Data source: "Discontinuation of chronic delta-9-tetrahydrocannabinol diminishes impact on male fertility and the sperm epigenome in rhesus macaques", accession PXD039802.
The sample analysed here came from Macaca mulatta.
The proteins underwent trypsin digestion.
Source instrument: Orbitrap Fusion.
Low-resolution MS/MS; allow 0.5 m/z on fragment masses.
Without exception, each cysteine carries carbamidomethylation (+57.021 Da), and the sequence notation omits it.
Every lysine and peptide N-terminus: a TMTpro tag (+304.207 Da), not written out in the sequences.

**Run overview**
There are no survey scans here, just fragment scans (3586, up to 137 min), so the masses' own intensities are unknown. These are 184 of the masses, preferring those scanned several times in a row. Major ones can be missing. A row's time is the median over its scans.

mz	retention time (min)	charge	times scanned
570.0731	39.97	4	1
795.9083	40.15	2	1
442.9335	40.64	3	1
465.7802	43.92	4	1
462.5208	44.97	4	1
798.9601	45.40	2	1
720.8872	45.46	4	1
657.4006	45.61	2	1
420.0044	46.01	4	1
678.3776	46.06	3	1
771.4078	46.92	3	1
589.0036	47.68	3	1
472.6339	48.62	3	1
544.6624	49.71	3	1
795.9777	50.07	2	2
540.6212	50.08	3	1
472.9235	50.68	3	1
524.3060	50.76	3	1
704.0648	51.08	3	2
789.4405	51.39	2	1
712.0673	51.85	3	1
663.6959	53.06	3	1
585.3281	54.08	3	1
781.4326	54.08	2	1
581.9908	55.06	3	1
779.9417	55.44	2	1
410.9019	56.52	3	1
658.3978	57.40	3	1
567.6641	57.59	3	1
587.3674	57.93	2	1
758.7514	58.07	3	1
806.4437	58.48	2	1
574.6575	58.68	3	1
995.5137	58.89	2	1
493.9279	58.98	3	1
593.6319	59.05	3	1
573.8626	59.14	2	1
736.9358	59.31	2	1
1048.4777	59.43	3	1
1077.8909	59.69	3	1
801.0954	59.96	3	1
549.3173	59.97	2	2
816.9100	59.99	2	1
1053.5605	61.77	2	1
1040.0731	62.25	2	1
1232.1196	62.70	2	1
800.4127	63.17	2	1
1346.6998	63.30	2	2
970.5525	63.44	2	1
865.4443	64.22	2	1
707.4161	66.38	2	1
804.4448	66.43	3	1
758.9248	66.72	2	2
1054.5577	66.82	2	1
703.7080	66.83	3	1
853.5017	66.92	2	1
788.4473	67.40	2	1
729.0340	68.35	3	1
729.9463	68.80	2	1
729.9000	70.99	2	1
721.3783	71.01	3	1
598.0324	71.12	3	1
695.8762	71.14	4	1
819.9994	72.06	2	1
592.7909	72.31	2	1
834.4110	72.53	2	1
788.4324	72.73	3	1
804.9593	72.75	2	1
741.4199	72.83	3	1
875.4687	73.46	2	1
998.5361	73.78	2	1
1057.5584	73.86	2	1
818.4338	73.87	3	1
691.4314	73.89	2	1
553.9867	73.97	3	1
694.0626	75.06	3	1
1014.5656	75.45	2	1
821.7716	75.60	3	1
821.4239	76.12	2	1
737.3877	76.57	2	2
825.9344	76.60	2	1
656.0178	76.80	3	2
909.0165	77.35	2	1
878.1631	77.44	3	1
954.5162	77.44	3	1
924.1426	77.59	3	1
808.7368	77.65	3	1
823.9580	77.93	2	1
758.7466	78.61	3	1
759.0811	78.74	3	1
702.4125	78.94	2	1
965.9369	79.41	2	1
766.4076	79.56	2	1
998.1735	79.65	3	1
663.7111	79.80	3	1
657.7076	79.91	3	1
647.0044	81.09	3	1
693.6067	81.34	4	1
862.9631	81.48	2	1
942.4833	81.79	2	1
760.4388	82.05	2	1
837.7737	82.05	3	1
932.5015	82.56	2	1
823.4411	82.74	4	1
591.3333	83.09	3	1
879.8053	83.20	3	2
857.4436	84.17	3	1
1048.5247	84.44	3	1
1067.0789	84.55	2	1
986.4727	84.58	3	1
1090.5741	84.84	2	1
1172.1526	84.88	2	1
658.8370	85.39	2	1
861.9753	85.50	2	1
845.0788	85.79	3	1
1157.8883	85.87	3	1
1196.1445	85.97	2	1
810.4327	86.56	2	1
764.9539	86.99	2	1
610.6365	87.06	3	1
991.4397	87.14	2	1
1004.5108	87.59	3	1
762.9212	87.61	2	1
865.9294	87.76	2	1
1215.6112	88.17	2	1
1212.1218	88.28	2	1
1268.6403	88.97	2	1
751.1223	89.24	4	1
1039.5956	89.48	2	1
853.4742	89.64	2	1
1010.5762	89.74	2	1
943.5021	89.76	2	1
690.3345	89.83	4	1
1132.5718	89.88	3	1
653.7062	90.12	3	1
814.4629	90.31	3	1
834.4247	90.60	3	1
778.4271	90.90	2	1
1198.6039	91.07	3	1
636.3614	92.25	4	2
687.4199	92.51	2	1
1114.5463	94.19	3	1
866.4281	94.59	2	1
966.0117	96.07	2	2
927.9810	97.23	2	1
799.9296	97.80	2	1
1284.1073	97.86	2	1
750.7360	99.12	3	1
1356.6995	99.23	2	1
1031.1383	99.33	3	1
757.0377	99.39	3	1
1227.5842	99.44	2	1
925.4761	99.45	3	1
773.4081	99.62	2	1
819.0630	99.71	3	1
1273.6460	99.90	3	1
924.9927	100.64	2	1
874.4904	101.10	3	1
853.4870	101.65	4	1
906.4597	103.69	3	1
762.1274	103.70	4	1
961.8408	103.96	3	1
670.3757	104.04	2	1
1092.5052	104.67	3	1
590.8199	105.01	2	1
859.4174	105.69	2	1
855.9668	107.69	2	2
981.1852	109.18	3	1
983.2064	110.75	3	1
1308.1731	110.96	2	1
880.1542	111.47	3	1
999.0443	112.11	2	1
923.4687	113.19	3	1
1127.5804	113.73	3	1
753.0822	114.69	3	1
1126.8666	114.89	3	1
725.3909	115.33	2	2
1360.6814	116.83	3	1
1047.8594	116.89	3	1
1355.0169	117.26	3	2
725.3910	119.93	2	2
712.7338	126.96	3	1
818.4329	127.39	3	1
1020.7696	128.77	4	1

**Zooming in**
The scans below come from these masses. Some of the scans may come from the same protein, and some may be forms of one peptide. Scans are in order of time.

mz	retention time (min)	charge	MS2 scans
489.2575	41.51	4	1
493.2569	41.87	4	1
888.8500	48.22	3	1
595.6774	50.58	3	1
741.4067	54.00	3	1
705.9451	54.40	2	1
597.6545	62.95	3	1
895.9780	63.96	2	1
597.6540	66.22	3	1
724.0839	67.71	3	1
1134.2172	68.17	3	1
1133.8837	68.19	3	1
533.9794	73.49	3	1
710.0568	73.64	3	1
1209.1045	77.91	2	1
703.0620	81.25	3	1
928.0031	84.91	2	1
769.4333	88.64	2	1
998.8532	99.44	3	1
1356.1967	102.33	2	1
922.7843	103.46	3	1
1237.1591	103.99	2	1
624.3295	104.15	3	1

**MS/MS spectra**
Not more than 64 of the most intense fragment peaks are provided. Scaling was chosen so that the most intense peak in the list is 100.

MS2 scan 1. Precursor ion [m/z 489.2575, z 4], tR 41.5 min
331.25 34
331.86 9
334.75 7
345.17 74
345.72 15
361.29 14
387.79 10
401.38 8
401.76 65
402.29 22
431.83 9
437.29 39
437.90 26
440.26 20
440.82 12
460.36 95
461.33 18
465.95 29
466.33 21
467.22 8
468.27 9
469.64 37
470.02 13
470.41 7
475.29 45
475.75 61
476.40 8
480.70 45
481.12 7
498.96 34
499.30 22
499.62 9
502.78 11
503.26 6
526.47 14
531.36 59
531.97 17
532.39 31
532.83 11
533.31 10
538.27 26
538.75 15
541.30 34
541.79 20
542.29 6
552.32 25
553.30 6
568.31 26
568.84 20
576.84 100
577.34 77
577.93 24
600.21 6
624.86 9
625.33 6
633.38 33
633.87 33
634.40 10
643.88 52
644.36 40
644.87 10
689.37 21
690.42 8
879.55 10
First choice: SCHLAMAPNHAVVSR - confident
Protein: Lactotransferrin (LTF, F7BYZ5)
Explained peaks: y6(2+) = 334.75; b3(2+) = 345.17; y3 = 361.29; b4(2+) = 401.76; b5(2+) = 437.29; y8(2+) = 440.26; y4 = 460.36; y4 M+1 = 461.33; y9(2+) = 475.75; b6(2+) = 502.78; y5 = 531.36; b7(2+) = 538.27; y10(2+) = 541.30; b2 = 552.32; b2 M+1 = 553.30; y11(2+) = 576.84; y12(2+) = 633.38; b9(2+) = 643.88; b3 = 689.37; b3 M+1 = 690.42; y8 = 879.55

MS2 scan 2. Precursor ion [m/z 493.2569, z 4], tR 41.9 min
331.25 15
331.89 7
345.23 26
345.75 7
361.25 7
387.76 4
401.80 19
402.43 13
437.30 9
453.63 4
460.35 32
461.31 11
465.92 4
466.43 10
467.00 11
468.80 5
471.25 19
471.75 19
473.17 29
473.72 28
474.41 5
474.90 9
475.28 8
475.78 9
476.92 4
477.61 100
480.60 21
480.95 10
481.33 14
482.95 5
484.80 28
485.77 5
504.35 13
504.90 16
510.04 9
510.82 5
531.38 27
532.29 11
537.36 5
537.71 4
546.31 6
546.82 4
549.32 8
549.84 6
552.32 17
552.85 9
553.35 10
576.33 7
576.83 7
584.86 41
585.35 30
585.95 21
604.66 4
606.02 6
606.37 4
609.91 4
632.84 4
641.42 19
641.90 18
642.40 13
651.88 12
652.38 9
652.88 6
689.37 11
Compared with scan 1, the neutral mass is about 16.00 Da heavier. The peaks in common include that scan's b2, b3, y3, y4, y5 and y9(2+). Moved by the same mass, divided by the ion's charge: scan 1's b9(2+) to 651.88, y11(2+) to 584.86, y12(2+) to 641.42.
First choice: SCHLAM(ox)APNHAVVSR - confident
Protein: Lactotransferrin (LTF, F7BYZ5)
Explained peaks: y3 = 361.25; y4 = 460.35; y4 M+1 = 461.31; y9(2+) = 475.78; y5 = 531.38; y5 M+1 = 532.29; b2 = 552.32; y11(2+) = 584.86; y12(2+) = 641.42; b9(2+) = 651.88; b3 = 689.37

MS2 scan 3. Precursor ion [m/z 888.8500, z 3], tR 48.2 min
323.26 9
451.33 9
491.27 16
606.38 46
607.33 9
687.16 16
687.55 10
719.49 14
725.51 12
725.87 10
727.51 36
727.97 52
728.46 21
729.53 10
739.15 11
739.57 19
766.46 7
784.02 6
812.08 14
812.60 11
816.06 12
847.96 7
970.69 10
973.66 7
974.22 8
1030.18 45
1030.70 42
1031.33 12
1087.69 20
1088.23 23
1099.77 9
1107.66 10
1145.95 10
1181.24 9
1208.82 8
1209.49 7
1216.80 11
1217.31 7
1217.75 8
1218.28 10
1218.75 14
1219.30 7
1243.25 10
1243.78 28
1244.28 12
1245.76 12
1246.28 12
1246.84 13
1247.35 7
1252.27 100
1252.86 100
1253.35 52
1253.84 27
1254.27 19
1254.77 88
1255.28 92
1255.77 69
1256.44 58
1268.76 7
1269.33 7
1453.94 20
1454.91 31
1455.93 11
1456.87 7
First choice: ADDLGKGGNEESKK - fairly confident
Protein: Superoxide dismutase [Cu-Zn] (SOD1, Q8HXQ0)
Explained peaks: y1 = 451.33; b2 = 491.27; b3 = 606.38; b3 M+1 = 607.33; y11(3+) = 687.16; b4 = 719.49; y12(3+) = 725.51; b11(2+) = 847.96; y3 = 970.69; y10(2+) = 973.66; y11(2+) = 1030.18; y12(2+) = 1087.69; y4 = 1099.77; b13(2+) = 1107.66; b6 = 1208.82

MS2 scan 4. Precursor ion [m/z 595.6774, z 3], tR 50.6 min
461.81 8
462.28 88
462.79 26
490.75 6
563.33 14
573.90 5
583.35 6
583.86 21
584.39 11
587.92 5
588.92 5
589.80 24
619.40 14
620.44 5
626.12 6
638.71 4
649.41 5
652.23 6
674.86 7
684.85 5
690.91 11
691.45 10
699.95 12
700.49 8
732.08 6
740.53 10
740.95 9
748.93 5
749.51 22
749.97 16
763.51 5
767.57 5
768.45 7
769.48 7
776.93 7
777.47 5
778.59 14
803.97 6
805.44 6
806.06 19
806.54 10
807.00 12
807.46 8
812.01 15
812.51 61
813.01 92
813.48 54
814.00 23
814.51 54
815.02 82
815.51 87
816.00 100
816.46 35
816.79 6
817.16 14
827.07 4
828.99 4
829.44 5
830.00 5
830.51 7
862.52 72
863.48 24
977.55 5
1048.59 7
First choice: KADGGEMTVIR - confident
Protein: Low-density lipoprotein receptor-related protein 2 (LRP2, A0A5F8ALS4)
Explained peaks: b3(2+) = 462.28; b6(2+) = 583.86; parent-18(3+) = 589.80; y5 = 619.40; y5 M+1 = 620.44; b7(2+) = 649.41; b8-18(2+) = 690.91; b8(2+) = 699.95; b9-18(2+) = 740.53; b9(2+) = 749.51; y7 = 805.44; b10(2+) = 806.06; y8 = 862.52; y8 M+1 = 863.48; y9 = 977.55; y10 = 1048.59

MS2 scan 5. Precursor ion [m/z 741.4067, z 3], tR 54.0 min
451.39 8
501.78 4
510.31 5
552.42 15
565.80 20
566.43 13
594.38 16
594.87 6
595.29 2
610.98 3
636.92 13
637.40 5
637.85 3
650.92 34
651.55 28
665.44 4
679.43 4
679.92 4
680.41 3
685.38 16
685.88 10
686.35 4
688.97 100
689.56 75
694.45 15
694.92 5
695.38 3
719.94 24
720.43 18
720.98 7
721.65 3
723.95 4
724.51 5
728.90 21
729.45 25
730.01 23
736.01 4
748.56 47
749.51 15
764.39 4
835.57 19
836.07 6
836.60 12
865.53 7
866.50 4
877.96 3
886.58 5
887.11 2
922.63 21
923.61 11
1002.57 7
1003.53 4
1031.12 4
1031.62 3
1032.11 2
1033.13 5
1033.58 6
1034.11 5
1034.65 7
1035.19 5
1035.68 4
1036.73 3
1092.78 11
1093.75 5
First choice: unassigned

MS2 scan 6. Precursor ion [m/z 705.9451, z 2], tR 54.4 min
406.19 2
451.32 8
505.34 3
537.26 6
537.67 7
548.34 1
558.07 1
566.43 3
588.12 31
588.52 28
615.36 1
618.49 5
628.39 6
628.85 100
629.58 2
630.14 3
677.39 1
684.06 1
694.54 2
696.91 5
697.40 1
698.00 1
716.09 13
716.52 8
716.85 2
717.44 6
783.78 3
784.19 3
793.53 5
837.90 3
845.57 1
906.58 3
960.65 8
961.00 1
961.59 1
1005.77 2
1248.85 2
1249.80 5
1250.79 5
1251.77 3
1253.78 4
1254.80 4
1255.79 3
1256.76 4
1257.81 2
First choice: TVIVQDK - fairly confident
Protein: Low-density lipoprotein receptor-related protein 2 (LRP2, A0A5F8ALS4)
Explained peaks: y1 = 451.32; b2 = 505.34; y2 = 566.43; b3 = 618.49; y3 = 694.54; y4 = 793.53; b5 = 845.57; y5 = 906.58; b6 = 960.65; y6 = 1005.77

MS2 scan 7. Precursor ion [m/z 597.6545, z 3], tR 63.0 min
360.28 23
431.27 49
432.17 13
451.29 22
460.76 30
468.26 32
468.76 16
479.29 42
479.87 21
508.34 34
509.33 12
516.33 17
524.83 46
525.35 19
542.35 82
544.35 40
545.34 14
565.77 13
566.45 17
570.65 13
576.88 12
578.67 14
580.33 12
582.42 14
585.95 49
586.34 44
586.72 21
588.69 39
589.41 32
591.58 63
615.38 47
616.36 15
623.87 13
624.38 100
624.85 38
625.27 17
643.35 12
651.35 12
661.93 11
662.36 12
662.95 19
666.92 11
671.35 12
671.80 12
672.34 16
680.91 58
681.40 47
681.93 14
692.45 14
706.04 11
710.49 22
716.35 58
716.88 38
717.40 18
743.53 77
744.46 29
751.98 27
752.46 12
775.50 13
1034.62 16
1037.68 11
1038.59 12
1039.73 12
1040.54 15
First choice: ASPTNCIQAIAANR - confident
Protein: Lactotransferrin (LTF, F7BYZ5)
Explained peaks: y3 = 360.28; y4 = 431.27; y4 M+1 = 432.17; b7(2+) = 524.83; b3-18 = 542.35; y5 = 544.35; y5 M+1 = 545.34; y10(2+) = 565.77; b8(2+) = 588.69; y6 = 615.38; b9(2+) = 624.38; b10(2+) = 680.91; b11(2+) = 716.35; y7 = 743.53; y7 M+1 = 744.46; b12(2+) = 751.98; b5 = 775.50

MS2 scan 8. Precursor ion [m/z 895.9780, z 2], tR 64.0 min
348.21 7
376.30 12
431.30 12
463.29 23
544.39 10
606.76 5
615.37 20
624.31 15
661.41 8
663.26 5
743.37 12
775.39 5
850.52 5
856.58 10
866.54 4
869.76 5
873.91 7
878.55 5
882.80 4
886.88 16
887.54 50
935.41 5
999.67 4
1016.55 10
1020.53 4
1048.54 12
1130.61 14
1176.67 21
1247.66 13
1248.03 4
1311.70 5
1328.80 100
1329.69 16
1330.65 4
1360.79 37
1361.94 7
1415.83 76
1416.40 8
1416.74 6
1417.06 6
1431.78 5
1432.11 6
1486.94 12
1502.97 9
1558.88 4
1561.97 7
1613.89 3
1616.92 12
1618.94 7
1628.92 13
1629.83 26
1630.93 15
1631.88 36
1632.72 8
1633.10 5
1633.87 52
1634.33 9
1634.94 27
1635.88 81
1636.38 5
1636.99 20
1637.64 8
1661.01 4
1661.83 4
The same neutral mass as scan 7, at another charge. Shared peaks include scan 7's b5, y4, y5, y6 and y7.
First choice: ASPTNCIQAIAANR - confident
Protein: Lactotransferrin (LTF, F7BYZ5)
Explained peaks: a1 = 348.21; b1 = 376.30; y4 = 431.30; b2 = 463.29; y5 = 544.39; y6 = 615.37; b4 = 661.41; y7 = 743.37; b5 = 775.39; y8 = 856.58; parent-18(2+) = 886.88; b6 = 935.41; y9-17 = 999.67; y9 = 1016.55; a7 = 1020.53; b7 = 1048.54; y10 = 1130.61; b8 = 1176.67; b9 = 1247.66; y12-17 = 1311.70; y12 = 1328.80; y12 M+1 = 1329.69; b10 = 1360.79; b10 M+1 = 1361.94; y13 = 1415.83; b11 = 1431.78; b12 = 1502.97; b13 = 1616.92

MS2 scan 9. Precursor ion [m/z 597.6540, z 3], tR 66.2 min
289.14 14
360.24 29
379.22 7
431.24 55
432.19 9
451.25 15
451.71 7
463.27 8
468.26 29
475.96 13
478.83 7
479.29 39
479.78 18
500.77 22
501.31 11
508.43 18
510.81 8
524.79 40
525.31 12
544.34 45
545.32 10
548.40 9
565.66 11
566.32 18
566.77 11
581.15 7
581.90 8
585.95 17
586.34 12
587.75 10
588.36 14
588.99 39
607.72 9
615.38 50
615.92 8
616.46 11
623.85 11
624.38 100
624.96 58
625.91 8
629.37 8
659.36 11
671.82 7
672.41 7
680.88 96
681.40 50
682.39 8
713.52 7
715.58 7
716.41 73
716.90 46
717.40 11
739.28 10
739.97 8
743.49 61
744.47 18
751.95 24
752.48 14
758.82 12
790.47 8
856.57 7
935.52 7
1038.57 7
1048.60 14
The same neutral mass as scan 8, at another charge, but 2 min later. The peaks in common include that scan's b2, b6, b7, y4, y5, y6, y7 and y8.
First choice: ASPTNCIQAIAANR - confident
Protein: Lactotransferrin (LTF, F7BYZ5)
Explained peaks: y2 = 289.14; y3 = 360.24; y4 = 431.24; y4 M+1 = 432.19; b2 = 463.27; b7(2+) = 524.79; y5 = 544.34; y5 M+1 = 545.32; b8(2+) = 588.99; y6 = 615.38; b9(2+) = 624.38; b10-18(2+) = 671.82; b10(2+) = 680.88; b11(2+) = 716.41; y7 = 743.49; y7 M+1 = 744.47; b12(2+) = 751.95; y8 = 856.57; b6 = 935.52; b7 = 1048.60

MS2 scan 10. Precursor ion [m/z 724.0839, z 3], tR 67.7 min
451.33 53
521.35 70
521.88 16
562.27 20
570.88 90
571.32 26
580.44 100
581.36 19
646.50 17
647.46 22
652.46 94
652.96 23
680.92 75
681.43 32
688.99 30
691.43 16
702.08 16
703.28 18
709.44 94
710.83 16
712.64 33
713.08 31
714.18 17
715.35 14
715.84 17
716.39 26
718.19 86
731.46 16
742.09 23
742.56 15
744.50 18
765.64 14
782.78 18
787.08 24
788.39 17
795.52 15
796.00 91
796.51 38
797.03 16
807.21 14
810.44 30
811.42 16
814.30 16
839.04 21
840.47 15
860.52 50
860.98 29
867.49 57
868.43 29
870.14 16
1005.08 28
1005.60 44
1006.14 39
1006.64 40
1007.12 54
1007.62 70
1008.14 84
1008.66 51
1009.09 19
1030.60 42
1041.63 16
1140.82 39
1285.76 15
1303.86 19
First choice: LRPVAAEVYGTEEK - confident
Protein: Lactotransferrin (LTF, F7BYZ5)
Explained peaks: y1 = 451.33; b7(2+) = 521.35; b8(2+) = 570.88; y2 = 580.44; y2 M+1 = 581.36; b9(2+) = 652.46; b10(2+) = 680.92; y3-18 = 691.43; y3 = 709.44; parent-18(3+) = 718.19; b11(2+) = 731.46; a4 = 742.56; b12-18(2+) = 787.08; b12(2+) = 796.00; y4 = 810.44; y4 M+1 = 811.42; b13(2+) = 860.52; y5 = 867.49; y5 M+1 = 868.43; y6 = 1030.60; b7 = 1041.63; b8 = 1140.82; b9-18 = 1285.76; b9 = 1303.86

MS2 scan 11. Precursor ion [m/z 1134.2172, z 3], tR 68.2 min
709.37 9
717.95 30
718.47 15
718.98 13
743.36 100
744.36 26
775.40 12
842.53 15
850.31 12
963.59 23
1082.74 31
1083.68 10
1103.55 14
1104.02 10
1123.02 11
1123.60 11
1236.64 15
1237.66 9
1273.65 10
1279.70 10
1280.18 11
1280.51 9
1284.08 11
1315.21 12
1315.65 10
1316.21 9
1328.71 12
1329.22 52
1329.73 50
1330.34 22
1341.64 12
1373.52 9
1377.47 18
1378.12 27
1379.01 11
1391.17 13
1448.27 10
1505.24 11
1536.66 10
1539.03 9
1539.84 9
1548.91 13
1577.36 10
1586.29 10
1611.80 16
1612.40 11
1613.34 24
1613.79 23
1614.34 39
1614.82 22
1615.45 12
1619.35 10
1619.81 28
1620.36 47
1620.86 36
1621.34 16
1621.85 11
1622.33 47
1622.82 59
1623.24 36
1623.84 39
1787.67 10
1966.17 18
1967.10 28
First choice: SNLCALCIGNEQGEDKCVPNNNER with an M+1 precursor - fairly confident
Protein: Lactotransferrin (LTF, F7BYZ5)
Explained peaks: y9(2+) = 717.95; y6 = 743.36; y6 M+1 = 744.36; y10(2+) = 775.40; y7 = 842.53; b5 = 850.31; b6 = 963.59; y16(2+) = 1082.74; b7 = 1123.60; b8 = 1236.64; b8 M+1 = 1237.66; b17(2+) = 1279.70; b18(2+) = 1329.22; b19(2+) = 1378.12; y21(2+) = 1391.17; b11 = 1536.66; b22-18(2+) = 1539.84; b22(2+) = 1548.91; b23(2+) = 1613.34

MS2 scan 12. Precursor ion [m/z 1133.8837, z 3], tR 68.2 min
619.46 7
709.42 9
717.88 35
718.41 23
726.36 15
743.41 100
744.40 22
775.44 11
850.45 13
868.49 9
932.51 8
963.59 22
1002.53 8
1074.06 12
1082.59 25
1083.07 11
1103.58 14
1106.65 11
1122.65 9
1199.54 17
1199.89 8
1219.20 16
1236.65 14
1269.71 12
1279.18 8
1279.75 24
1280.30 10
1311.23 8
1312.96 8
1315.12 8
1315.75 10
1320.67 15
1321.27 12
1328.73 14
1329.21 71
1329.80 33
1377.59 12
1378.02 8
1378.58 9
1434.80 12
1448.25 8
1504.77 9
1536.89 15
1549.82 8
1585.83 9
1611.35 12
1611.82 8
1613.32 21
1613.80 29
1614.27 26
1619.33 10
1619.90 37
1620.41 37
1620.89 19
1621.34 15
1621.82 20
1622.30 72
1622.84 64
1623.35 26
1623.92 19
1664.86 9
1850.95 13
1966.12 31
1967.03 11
First choice: SNLCALCIGNEQGEDKCVPNNNER - confident
Protein: Lactotransferrin (LTF, F7BYZ5)
Explained peaks: b3 = 619.46; y9(2+) = 717.88; y6-17 = 726.36; y6 = 743.41; y6 M+1 = 744.40; y10(2+) = 775.44; b5 = 850.45; y12(2+) = 868.49; y13(2+) = 932.51; b6 = 963.59; y8 = 1002.53; y16(2+) = 1082.59; b7-17 = 1106.65; b16(2+) = 1199.54; y18(2+) = 1219.20; b8 = 1236.65; b17(2+) = 1279.75; y20(2+) = 1311.23; b18(2+) = 1329.21; b19(2+) = 1377.59; y9 or b20(2+) = 1434.80; y23(2+) = 1504.77; b11 = 1536.89; y10 = 1549.82; b23(2+) = 1613.32; b12 = 1664.86; b14 = 1850.95; b15 = 1966.12; b15 M+1 = 1967.03

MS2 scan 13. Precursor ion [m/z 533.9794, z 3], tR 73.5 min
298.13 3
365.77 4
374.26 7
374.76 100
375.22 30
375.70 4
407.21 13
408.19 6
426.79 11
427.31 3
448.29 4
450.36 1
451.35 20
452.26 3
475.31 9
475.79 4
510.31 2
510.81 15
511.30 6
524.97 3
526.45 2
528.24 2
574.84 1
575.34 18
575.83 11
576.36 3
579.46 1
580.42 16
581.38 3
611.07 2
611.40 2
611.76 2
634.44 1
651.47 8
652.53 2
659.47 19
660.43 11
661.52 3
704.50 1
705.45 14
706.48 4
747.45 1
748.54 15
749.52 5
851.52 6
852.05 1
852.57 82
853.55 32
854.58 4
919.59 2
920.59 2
First choice: TLDAFPAEK - confident
Protein: Serine/threonine-protein phosphatase CPPED1 (CPPED1, H9FWQ7)
Explained peaks: y4-18(2+) = 365.77; y4(2+) = 374.76; b5(2+) = 426.79; y5(2+) = 448.29; y1 = 451.35; y1 M+1 = 452.26; b7(2+) = 510.81; b8(2+) = 575.34; y2 = 580.42; y2 M+1 = 581.38; y3 = 651.47; y3 M+1 = 652.53; b4 = 705.45; b4 M+1 = 706.48; y4 = 748.54; y4 M+1 = 749.52; b5 = 852.57; b5 M+1 = 853.55

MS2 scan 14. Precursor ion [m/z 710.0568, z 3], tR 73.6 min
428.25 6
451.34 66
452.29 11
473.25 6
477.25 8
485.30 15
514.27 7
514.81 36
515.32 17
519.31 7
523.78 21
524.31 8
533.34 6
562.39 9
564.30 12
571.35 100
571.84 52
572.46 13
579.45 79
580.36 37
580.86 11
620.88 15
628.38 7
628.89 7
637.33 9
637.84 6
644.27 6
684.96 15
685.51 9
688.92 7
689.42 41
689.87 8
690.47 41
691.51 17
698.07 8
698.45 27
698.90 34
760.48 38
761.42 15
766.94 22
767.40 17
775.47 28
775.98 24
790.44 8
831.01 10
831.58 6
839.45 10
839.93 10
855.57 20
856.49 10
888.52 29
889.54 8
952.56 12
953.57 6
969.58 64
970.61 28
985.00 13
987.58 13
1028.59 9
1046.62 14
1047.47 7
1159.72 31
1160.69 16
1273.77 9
First choice: GDSPVQGTINFEQK - confident
Protein: Superoxide dismutase [Cu-Zn] (SOD1, Q8HXQ0)
Explained peaks: y4(2+) = 428.25; y1 = 451.34; y1 M+1 = 452.29; b7(2+) = 473.25; b2 = 477.25; y5(2+) = 485.30; b8-18(2+) = 514.81; b8(2+) = 523.78; y2-17 = 562.39; b3 = 564.30; b9-18(2+) = 571.35; y2 = 579.45; y8(2+) = 620.88; b10-18(2+) = 628.38; b10(2+) = 637.33; y9(2+) = 684.96; y3-18 = 690.47; y3-18 M+1 = 691.51; b5 = 760.48; b5 M+1 = 761.42; b12(2+) = 775.47; b13(2+) = 839.45; y4 = 855.57; y4 M+1 = 856.49; b6 = 888.52; b6 M+1 = 889.54; y5-17 = 952.56; y5-17 M+1 = 953.57; y5 = 969.58; y5 M+1 = 970.61; b8-18 = 1028.59; b8 = 1046.62; b8 M+1 = 1047.47; b9 = 1159.72; b9 M+1 = 1160.69; b10 = 1273.77

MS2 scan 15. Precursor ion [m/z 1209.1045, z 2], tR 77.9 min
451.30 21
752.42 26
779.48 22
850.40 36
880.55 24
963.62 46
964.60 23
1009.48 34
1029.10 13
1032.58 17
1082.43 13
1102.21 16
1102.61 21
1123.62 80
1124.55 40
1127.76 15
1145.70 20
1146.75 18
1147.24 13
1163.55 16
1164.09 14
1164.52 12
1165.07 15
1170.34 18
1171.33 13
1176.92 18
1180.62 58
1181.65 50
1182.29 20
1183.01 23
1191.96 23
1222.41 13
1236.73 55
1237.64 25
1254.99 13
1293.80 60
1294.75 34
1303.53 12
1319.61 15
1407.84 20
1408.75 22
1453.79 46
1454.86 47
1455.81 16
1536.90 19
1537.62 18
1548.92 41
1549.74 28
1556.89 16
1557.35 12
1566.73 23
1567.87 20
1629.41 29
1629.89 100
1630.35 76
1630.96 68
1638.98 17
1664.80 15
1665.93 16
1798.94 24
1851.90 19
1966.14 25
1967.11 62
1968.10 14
Compared with scan 12, this peptide measures about 982.43 Da lighter. The peaks in common include scan 12's b5, b6 and b8.
First choice: SNLCALCIGN(deam)EQGEDK - fairly confident
Protein: Lactotransferrin (LTF, F7BYZ5)
Explained peaks: y1 = 451.30; y4 = 752.42; b4 = 779.48; b5 = 850.40; y5 = 880.55; b6 = 963.62; b6 M+1 = 964.60; y6 = 1009.48; b7 = 1123.62; y8-18 = 1163.55; y8 = 1181.65; b8 = 1236.73; b8 M+1 = 1237.64; b9 = 1293.80; y9 = 1294.75; b10 = 1408.75; y10 = 1454.86; y10 M+1 = 1455.81; y11 = 1567.87; y12 = 1638.98; y13 = 1798.94; b14 = 1851.90; b15 = 1967.11; b15 M+1 = 1968.10

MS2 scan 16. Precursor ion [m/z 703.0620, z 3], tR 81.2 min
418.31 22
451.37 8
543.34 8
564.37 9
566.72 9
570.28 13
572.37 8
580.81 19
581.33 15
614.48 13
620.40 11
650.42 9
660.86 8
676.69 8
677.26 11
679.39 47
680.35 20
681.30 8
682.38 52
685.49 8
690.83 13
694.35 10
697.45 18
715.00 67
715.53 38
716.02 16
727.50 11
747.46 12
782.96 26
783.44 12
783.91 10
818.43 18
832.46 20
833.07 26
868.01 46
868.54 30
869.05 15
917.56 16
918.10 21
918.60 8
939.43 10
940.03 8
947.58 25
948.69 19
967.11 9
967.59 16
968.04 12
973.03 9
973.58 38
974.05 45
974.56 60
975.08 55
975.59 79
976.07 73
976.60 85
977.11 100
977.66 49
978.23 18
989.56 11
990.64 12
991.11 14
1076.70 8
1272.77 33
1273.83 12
First choice: CVDRPVEGYLAVAVVR - confident
Protein: Lactotransferrin (LTF, F7BYZ5)
Explained peaks: b4(2+) = 418.31; y5 = 543.34; b2 = 564.37; b7(2+) = 580.81; y6 = 614.48; b3 = 679.39; b3 M+1 = 680.35; b9(2+) = 690.83; parent-18(3+) = 697.45; y13(2+) = 715.00; y7 = 727.50; b10(2+) = 747.46; b11(2+) = 782.96; b4-17 = 818.43; b12(2+) = 832.46; b13(2+) = 868.01; b14(2+) = 917.56; y9 = 947.58; y9 M+1 = 948.69; b15(2+) = 967.11; y10 = 1076.70; y12 = 1272.77; y12 M+1 = 1273.83

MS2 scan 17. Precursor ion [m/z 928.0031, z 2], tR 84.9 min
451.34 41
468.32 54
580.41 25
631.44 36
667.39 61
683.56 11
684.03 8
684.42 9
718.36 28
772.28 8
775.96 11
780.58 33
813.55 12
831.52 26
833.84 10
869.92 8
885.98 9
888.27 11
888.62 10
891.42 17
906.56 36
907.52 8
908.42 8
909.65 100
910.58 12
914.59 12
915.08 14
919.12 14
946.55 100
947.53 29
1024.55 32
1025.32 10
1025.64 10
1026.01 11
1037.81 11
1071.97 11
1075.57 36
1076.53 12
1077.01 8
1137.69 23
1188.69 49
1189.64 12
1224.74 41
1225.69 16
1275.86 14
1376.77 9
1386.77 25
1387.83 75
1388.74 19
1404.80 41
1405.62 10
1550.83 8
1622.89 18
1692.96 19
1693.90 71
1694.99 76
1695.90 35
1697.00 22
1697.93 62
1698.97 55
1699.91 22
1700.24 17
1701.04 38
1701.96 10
First choice: YYSLDELSEK - confident
Protein: Serine/threonine-protein phosphatase CPPED1 (CPPED1, H9FWQ7)
Explained peaks: y1 = 451.34; b1 = 468.32; y2 = 580.41; b2 = 631.44; y3 = 667.39; b3 = 718.36; y4 = 780.58; b4-18 = 813.55; b4 = 831.52; y5 = 909.65; y5 M+1 = 910.58; parent-18(2+) = 919.12; b5 = 946.55; b5 M+1 = 947.53; y6 = 1024.55; b6 = 1075.57; b6 M+1 = 1076.53; y7 = 1137.69; b7 = 1188.69; b7 M+1 = 1189.64; y8 = 1224.74; y8 M+1 = 1225.69; a9 = 1376.77; b9-18 = 1386.77; y9 = 1387.83; y9 M+1 = 1388.74; b9 = 1404.80; b9 M+1 = 1405.62

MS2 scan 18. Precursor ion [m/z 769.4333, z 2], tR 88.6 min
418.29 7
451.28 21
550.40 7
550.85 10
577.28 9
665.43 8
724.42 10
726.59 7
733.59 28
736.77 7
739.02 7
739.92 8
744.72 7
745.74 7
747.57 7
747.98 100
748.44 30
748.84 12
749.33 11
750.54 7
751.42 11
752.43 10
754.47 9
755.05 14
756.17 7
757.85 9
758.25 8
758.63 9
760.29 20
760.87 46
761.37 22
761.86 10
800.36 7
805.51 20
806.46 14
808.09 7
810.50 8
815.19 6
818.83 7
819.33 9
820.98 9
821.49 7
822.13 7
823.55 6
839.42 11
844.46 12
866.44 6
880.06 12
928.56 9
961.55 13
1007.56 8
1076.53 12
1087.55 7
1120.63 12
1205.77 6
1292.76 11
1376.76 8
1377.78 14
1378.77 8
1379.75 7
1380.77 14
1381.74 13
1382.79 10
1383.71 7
First choice: LLSDSMLVEAR - leaning
Protein: Histone deacetylase 11 (HDAC11, F7HB86), if the peptide is right
Explained peaks: b1 = 418.29; b4 = 733.59; parent-18(2+) = 760.87; y7 = 805.51; y9 = 1007.56; y10 = 1120.63; b9 = 1292.76

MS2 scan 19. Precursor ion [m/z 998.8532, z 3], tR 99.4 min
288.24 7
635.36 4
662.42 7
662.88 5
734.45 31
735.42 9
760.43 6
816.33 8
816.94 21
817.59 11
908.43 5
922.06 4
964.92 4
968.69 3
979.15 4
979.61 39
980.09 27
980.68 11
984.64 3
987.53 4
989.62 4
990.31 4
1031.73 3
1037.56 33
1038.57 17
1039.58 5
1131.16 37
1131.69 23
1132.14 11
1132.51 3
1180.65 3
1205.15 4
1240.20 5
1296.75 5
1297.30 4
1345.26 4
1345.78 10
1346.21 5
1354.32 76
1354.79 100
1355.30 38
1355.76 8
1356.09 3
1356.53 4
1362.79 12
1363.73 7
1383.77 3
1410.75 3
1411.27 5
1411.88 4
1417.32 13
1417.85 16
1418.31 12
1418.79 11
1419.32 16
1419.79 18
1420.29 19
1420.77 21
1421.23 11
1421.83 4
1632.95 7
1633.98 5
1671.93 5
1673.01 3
First choice: SNECLGTTRPVIPIDSTDFALDIR - confident
Protein: Peptidyl-glycine alpha-amidating monooxygenase isoform a preproprotein (PAM, I0FS58)
Explained peaks: y2 = 288.24; b3 = 635.36; b9(2+) = 662.42; y6 = 734.45; y6 M+1 = 735.42; b11(2+) = 760.43; b12(2+) = 816.94; b5 = 908.43; b14(2+) = 922.06; y17(2+) = 964.92; b15(2+) = 979.61; y9 = 1037.56; b18(2+) = 1131.16; y21(2+) = 1180.65; b20(2+) = 1240.20; b21(2+) = 1296.75; b22-18(2+) = 1345.26; b22(2+) = 1354.32; y12 = 1362.79; y12 M+1 = 1363.73; b23(2+) = 1410.75; b10 = 1420.77; b12 = 1632.95; b12 M+1 = 1633.98; y15 = 1671.93; y15 M+1 = 1673.01

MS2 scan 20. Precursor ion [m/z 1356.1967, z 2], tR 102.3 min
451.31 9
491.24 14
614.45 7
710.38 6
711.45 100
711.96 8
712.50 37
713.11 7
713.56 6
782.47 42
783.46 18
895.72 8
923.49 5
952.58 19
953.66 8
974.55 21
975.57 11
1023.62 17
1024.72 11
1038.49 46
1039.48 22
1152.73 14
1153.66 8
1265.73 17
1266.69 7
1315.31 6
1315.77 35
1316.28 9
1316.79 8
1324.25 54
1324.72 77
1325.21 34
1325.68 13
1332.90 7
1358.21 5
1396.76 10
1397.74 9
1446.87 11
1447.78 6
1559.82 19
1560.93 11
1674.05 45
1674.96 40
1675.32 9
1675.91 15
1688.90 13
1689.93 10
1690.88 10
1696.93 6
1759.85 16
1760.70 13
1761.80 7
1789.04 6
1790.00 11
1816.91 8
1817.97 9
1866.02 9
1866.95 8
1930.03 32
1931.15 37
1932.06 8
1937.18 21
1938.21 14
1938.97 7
First choice: ADAM(ox)TLDGGLMYEAGLAPYK - confident
Protein: Lactotransferrin (LTF, F7BYZ5)
Explained peaks: y1 = 451.31; b2 = 491.24; y2 = 614.45; y3 = 711.45; y4 = 782.47; y4 M+1 = 783.46; y5 = 895.72; b6 = 923.49; y6 = 952.58; y6 M+1 = 953.66; y7 = 1023.62; y7 M+1 = 1024.72; b7 = 1038.49; b7 M+1 = 1039.48; y8 = 1152.73; y8 M+1 = 1153.66; b10 = 1265.73; b10 M+1 = 1266.69; y9 = 1315.77; b11 = 1396.76; b11 M+1 = 1397.74; y10 = 1446.87; y10 M+1 = 1447.78; b12 or y11 = 1559.82; y13 = 1674.05; y13 M+1 = 1674.96; b13 = 1688.90; b13 M+1 = 1689.93; b14 = 1759.85; b14 M+1 = 1760.70; y14 = 1789.04; b15 = 1816.91; b15 M+1 = 1817.97; b16 = 1930.03; b16 M+1 = 1931.15

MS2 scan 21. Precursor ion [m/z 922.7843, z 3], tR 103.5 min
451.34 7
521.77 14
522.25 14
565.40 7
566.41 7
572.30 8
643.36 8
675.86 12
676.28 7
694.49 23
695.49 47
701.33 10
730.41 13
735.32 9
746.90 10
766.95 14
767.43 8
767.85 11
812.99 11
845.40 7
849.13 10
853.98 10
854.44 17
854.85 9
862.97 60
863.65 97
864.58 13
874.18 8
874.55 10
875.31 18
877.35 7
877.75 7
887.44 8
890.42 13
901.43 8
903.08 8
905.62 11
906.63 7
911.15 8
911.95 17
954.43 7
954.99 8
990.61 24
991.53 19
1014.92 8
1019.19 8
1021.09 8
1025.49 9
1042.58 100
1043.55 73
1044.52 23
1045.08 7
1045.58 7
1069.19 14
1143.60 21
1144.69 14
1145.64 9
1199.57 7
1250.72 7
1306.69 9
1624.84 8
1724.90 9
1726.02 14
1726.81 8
First choice: ELGCLLGSDTCLTPAGSSCITLH - fairly confident
Protein: Lymphocyte antigen 6 complex locus protein G5c (LY6G5C, Q863H0)
Explained peaks: y10(2+) = 521.77; y11(2+) = 572.30; y5 = 643.36; y6 = 730.41; b11-18(2+) = 746.90; b13-18(2+) = 853.98; b13(2+) = 862.97; y8 = 874.55; b5 = 877.75; b14(2+) = 911.95; b6 = 990.61; b17(2+) = 1019.19; y10 = 1042.58; y10 M+1 = 1043.55; y11 = 1143.60; y11 M+1 = 1144.69; b20(2+) = 1199.57; b13 = 1724.90

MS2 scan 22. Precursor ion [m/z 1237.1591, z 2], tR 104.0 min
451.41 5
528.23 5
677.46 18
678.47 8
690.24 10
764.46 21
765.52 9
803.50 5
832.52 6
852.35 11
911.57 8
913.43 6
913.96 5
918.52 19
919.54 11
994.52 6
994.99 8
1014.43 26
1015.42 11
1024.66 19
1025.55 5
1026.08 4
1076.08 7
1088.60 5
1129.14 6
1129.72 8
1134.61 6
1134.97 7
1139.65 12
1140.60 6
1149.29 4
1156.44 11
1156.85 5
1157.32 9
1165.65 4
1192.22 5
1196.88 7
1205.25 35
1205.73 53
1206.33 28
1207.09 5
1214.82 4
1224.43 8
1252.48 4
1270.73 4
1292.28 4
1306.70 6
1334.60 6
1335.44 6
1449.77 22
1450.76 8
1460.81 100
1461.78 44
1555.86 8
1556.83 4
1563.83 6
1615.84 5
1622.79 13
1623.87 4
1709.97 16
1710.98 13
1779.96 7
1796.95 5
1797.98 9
First choice: EQLQDM(ox)GLVDLFSPEK - confident
Protein: Antithrombin-III (SERPINC1, A0N066)
Explained peaks: y1 = 451.41; y3 = 677.46; y3 M+1 = 678.47; y4 = 764.46; y4 M+1 = 765.52; b4 = 803.50; y5 = 911.57; b5 = 918.52; b5 M+1 = 919.54; y6 = 1024.66; y6 M+1 = 1025.55; y7 = 1139.65; y7 M+1 = 1140.60; a9 = 1306.70; b9 = 1334.60; b9 M+1 = 1335.44; b10 = 1449.77; b10 M+1 = 1450.76; y11 = 1555.86; y11 M+1 = 1556.83; b12 = 1709.97; b12 M+1 = 1710.98; b13-17 = 1779.96; b13 = 1796.95

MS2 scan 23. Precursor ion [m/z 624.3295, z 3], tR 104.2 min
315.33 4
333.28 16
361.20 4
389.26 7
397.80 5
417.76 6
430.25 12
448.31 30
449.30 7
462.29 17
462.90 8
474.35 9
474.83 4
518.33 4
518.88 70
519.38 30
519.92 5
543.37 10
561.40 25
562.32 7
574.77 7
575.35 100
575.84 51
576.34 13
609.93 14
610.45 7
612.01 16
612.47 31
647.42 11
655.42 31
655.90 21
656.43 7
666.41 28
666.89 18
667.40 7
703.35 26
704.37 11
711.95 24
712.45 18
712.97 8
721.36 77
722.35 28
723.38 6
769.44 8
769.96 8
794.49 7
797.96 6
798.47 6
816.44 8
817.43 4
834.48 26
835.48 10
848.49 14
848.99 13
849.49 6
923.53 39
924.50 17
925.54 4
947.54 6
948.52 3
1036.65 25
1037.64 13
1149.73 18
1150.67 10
First choice: LNDFELLCLDGTR with an M+1 precursor - confident
Protein: Lactotransferrin (LTF, F7BYZ5)
Explained peaks: y3-18 = 315.33; y3 = 333.28; y6(2+) = 361.20; y7(2+) = 417.76; y4-18 = 430.25; y4 = 448.31; y4 M+1 = 449.30; b5(2+) = 462.29; y8(2+) = 474.35; b6(2+) = 518.88; y5-18 = 543.37; y5 = 561.40; y5 M+1 = 562.32; b7(2+) = 575.35; y10(2+) = 612.47; b3 = 647.42; b8(2+) = 655.42; b9(2+) = 711.95; y6 = 721.36; y6 M+1 = 722.35; b10(2+) = 769.44; b4 = 794.49; b11(2+) = 797.96; y7-18 = 816.44; y7 = 834.48; y7 M+1 = 835.48; b12(2+) = 848.49; b5 = 923.53; b5 M+1 = 924.50; y8 = 947.54; y8 M+1 = 948.52; b6 = 1036.65; b6 M+1 = 1037.64; b7 = 1149.73; b7 M+1 = 1150.67

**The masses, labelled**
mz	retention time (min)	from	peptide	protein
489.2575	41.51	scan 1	SCHLAMAPNHAVVSR	LTF
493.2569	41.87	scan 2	SCHLAM(ox)APNHAVVSR	LTF
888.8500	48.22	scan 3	ADDLGKGGNEESKK	SOD1
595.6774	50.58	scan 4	KADGGEMTVIR	LRP2
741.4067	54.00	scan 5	no label	-
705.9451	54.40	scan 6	TVIVQDK	LRP2
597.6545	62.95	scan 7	ASPTNCIQAIAANR	LTF
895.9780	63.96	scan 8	ASPTNCIQAIAANR	LTF
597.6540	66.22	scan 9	ASPTNCIQAIAANR	LTF
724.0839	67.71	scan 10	LRPVAAEVYGTEEK	LTF
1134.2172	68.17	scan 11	SNLCALCIGNEQGEDKCVPNNNER with an M+1 precursor	LTF
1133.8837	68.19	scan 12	SNLCALCIGNEQGEDKCVPNNNER	LTF
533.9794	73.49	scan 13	TLDAFPAEK	CPPED1
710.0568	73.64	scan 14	GDSPVQGTINFEQK	SOD1
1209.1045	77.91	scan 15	SNLCALCIGN(deam)EQGEDK	LTF
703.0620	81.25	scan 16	CVDRPVEGYLAVAVVR	LTF
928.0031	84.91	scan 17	YYSLDELSEK	CPPED1
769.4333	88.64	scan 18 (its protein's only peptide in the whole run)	LLSDSMLVEAR (uncertain)	HDAC11, if the peptide is right (rests on one peptide)
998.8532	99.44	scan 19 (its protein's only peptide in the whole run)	SNECLGTTRPVIPIDSTDFALDIR	PAM (rests on one peptide)
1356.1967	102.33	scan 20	ADAM(ox)TLDGGLMYEAGLAPYK	LTF
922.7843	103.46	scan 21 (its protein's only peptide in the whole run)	ELGCLLGSDTCLTPAGSSCITLH	LY6G5C (rests on one peptide)
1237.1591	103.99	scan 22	EQLQDM(ox)GLVDLFSPEK	SERPINC1
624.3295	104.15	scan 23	LNDFELLCLDGTR with an M+1 precursor	LTF

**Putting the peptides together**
- Scans 1, 2, 7, 8, 9, 10, 11, 12, 15, 16, 20 and 23: 8 peptides of Lactotransferrin (LTF, F7BYZ5). These scans cover residues 59-106, 483-498, 557-580, 624-636 and 644-658 of its 747 residues.
- Scans 3 and 14: 2 peptides of Superoxide dismutase [Cu-Zn] (SOD1, Q8HXQ0). These scans cover residues 11-24 and 124-137 of its 154 residues.
- Scans 4 and 6: 2 peptides of Low-density lipoprotein receptor-related protein 2 (LRP2, A0A5F8ALS4). These scans cover residues 941-951 and 1595-1601 of its 4660 residues.
- Scans 13 and 17: 2 peptides of Serine/threonine-protein phosphatase CPPED1 (CPPED1, H9FWQ7). These scans cover residues 17-25 and 292-301 of its 314 residues.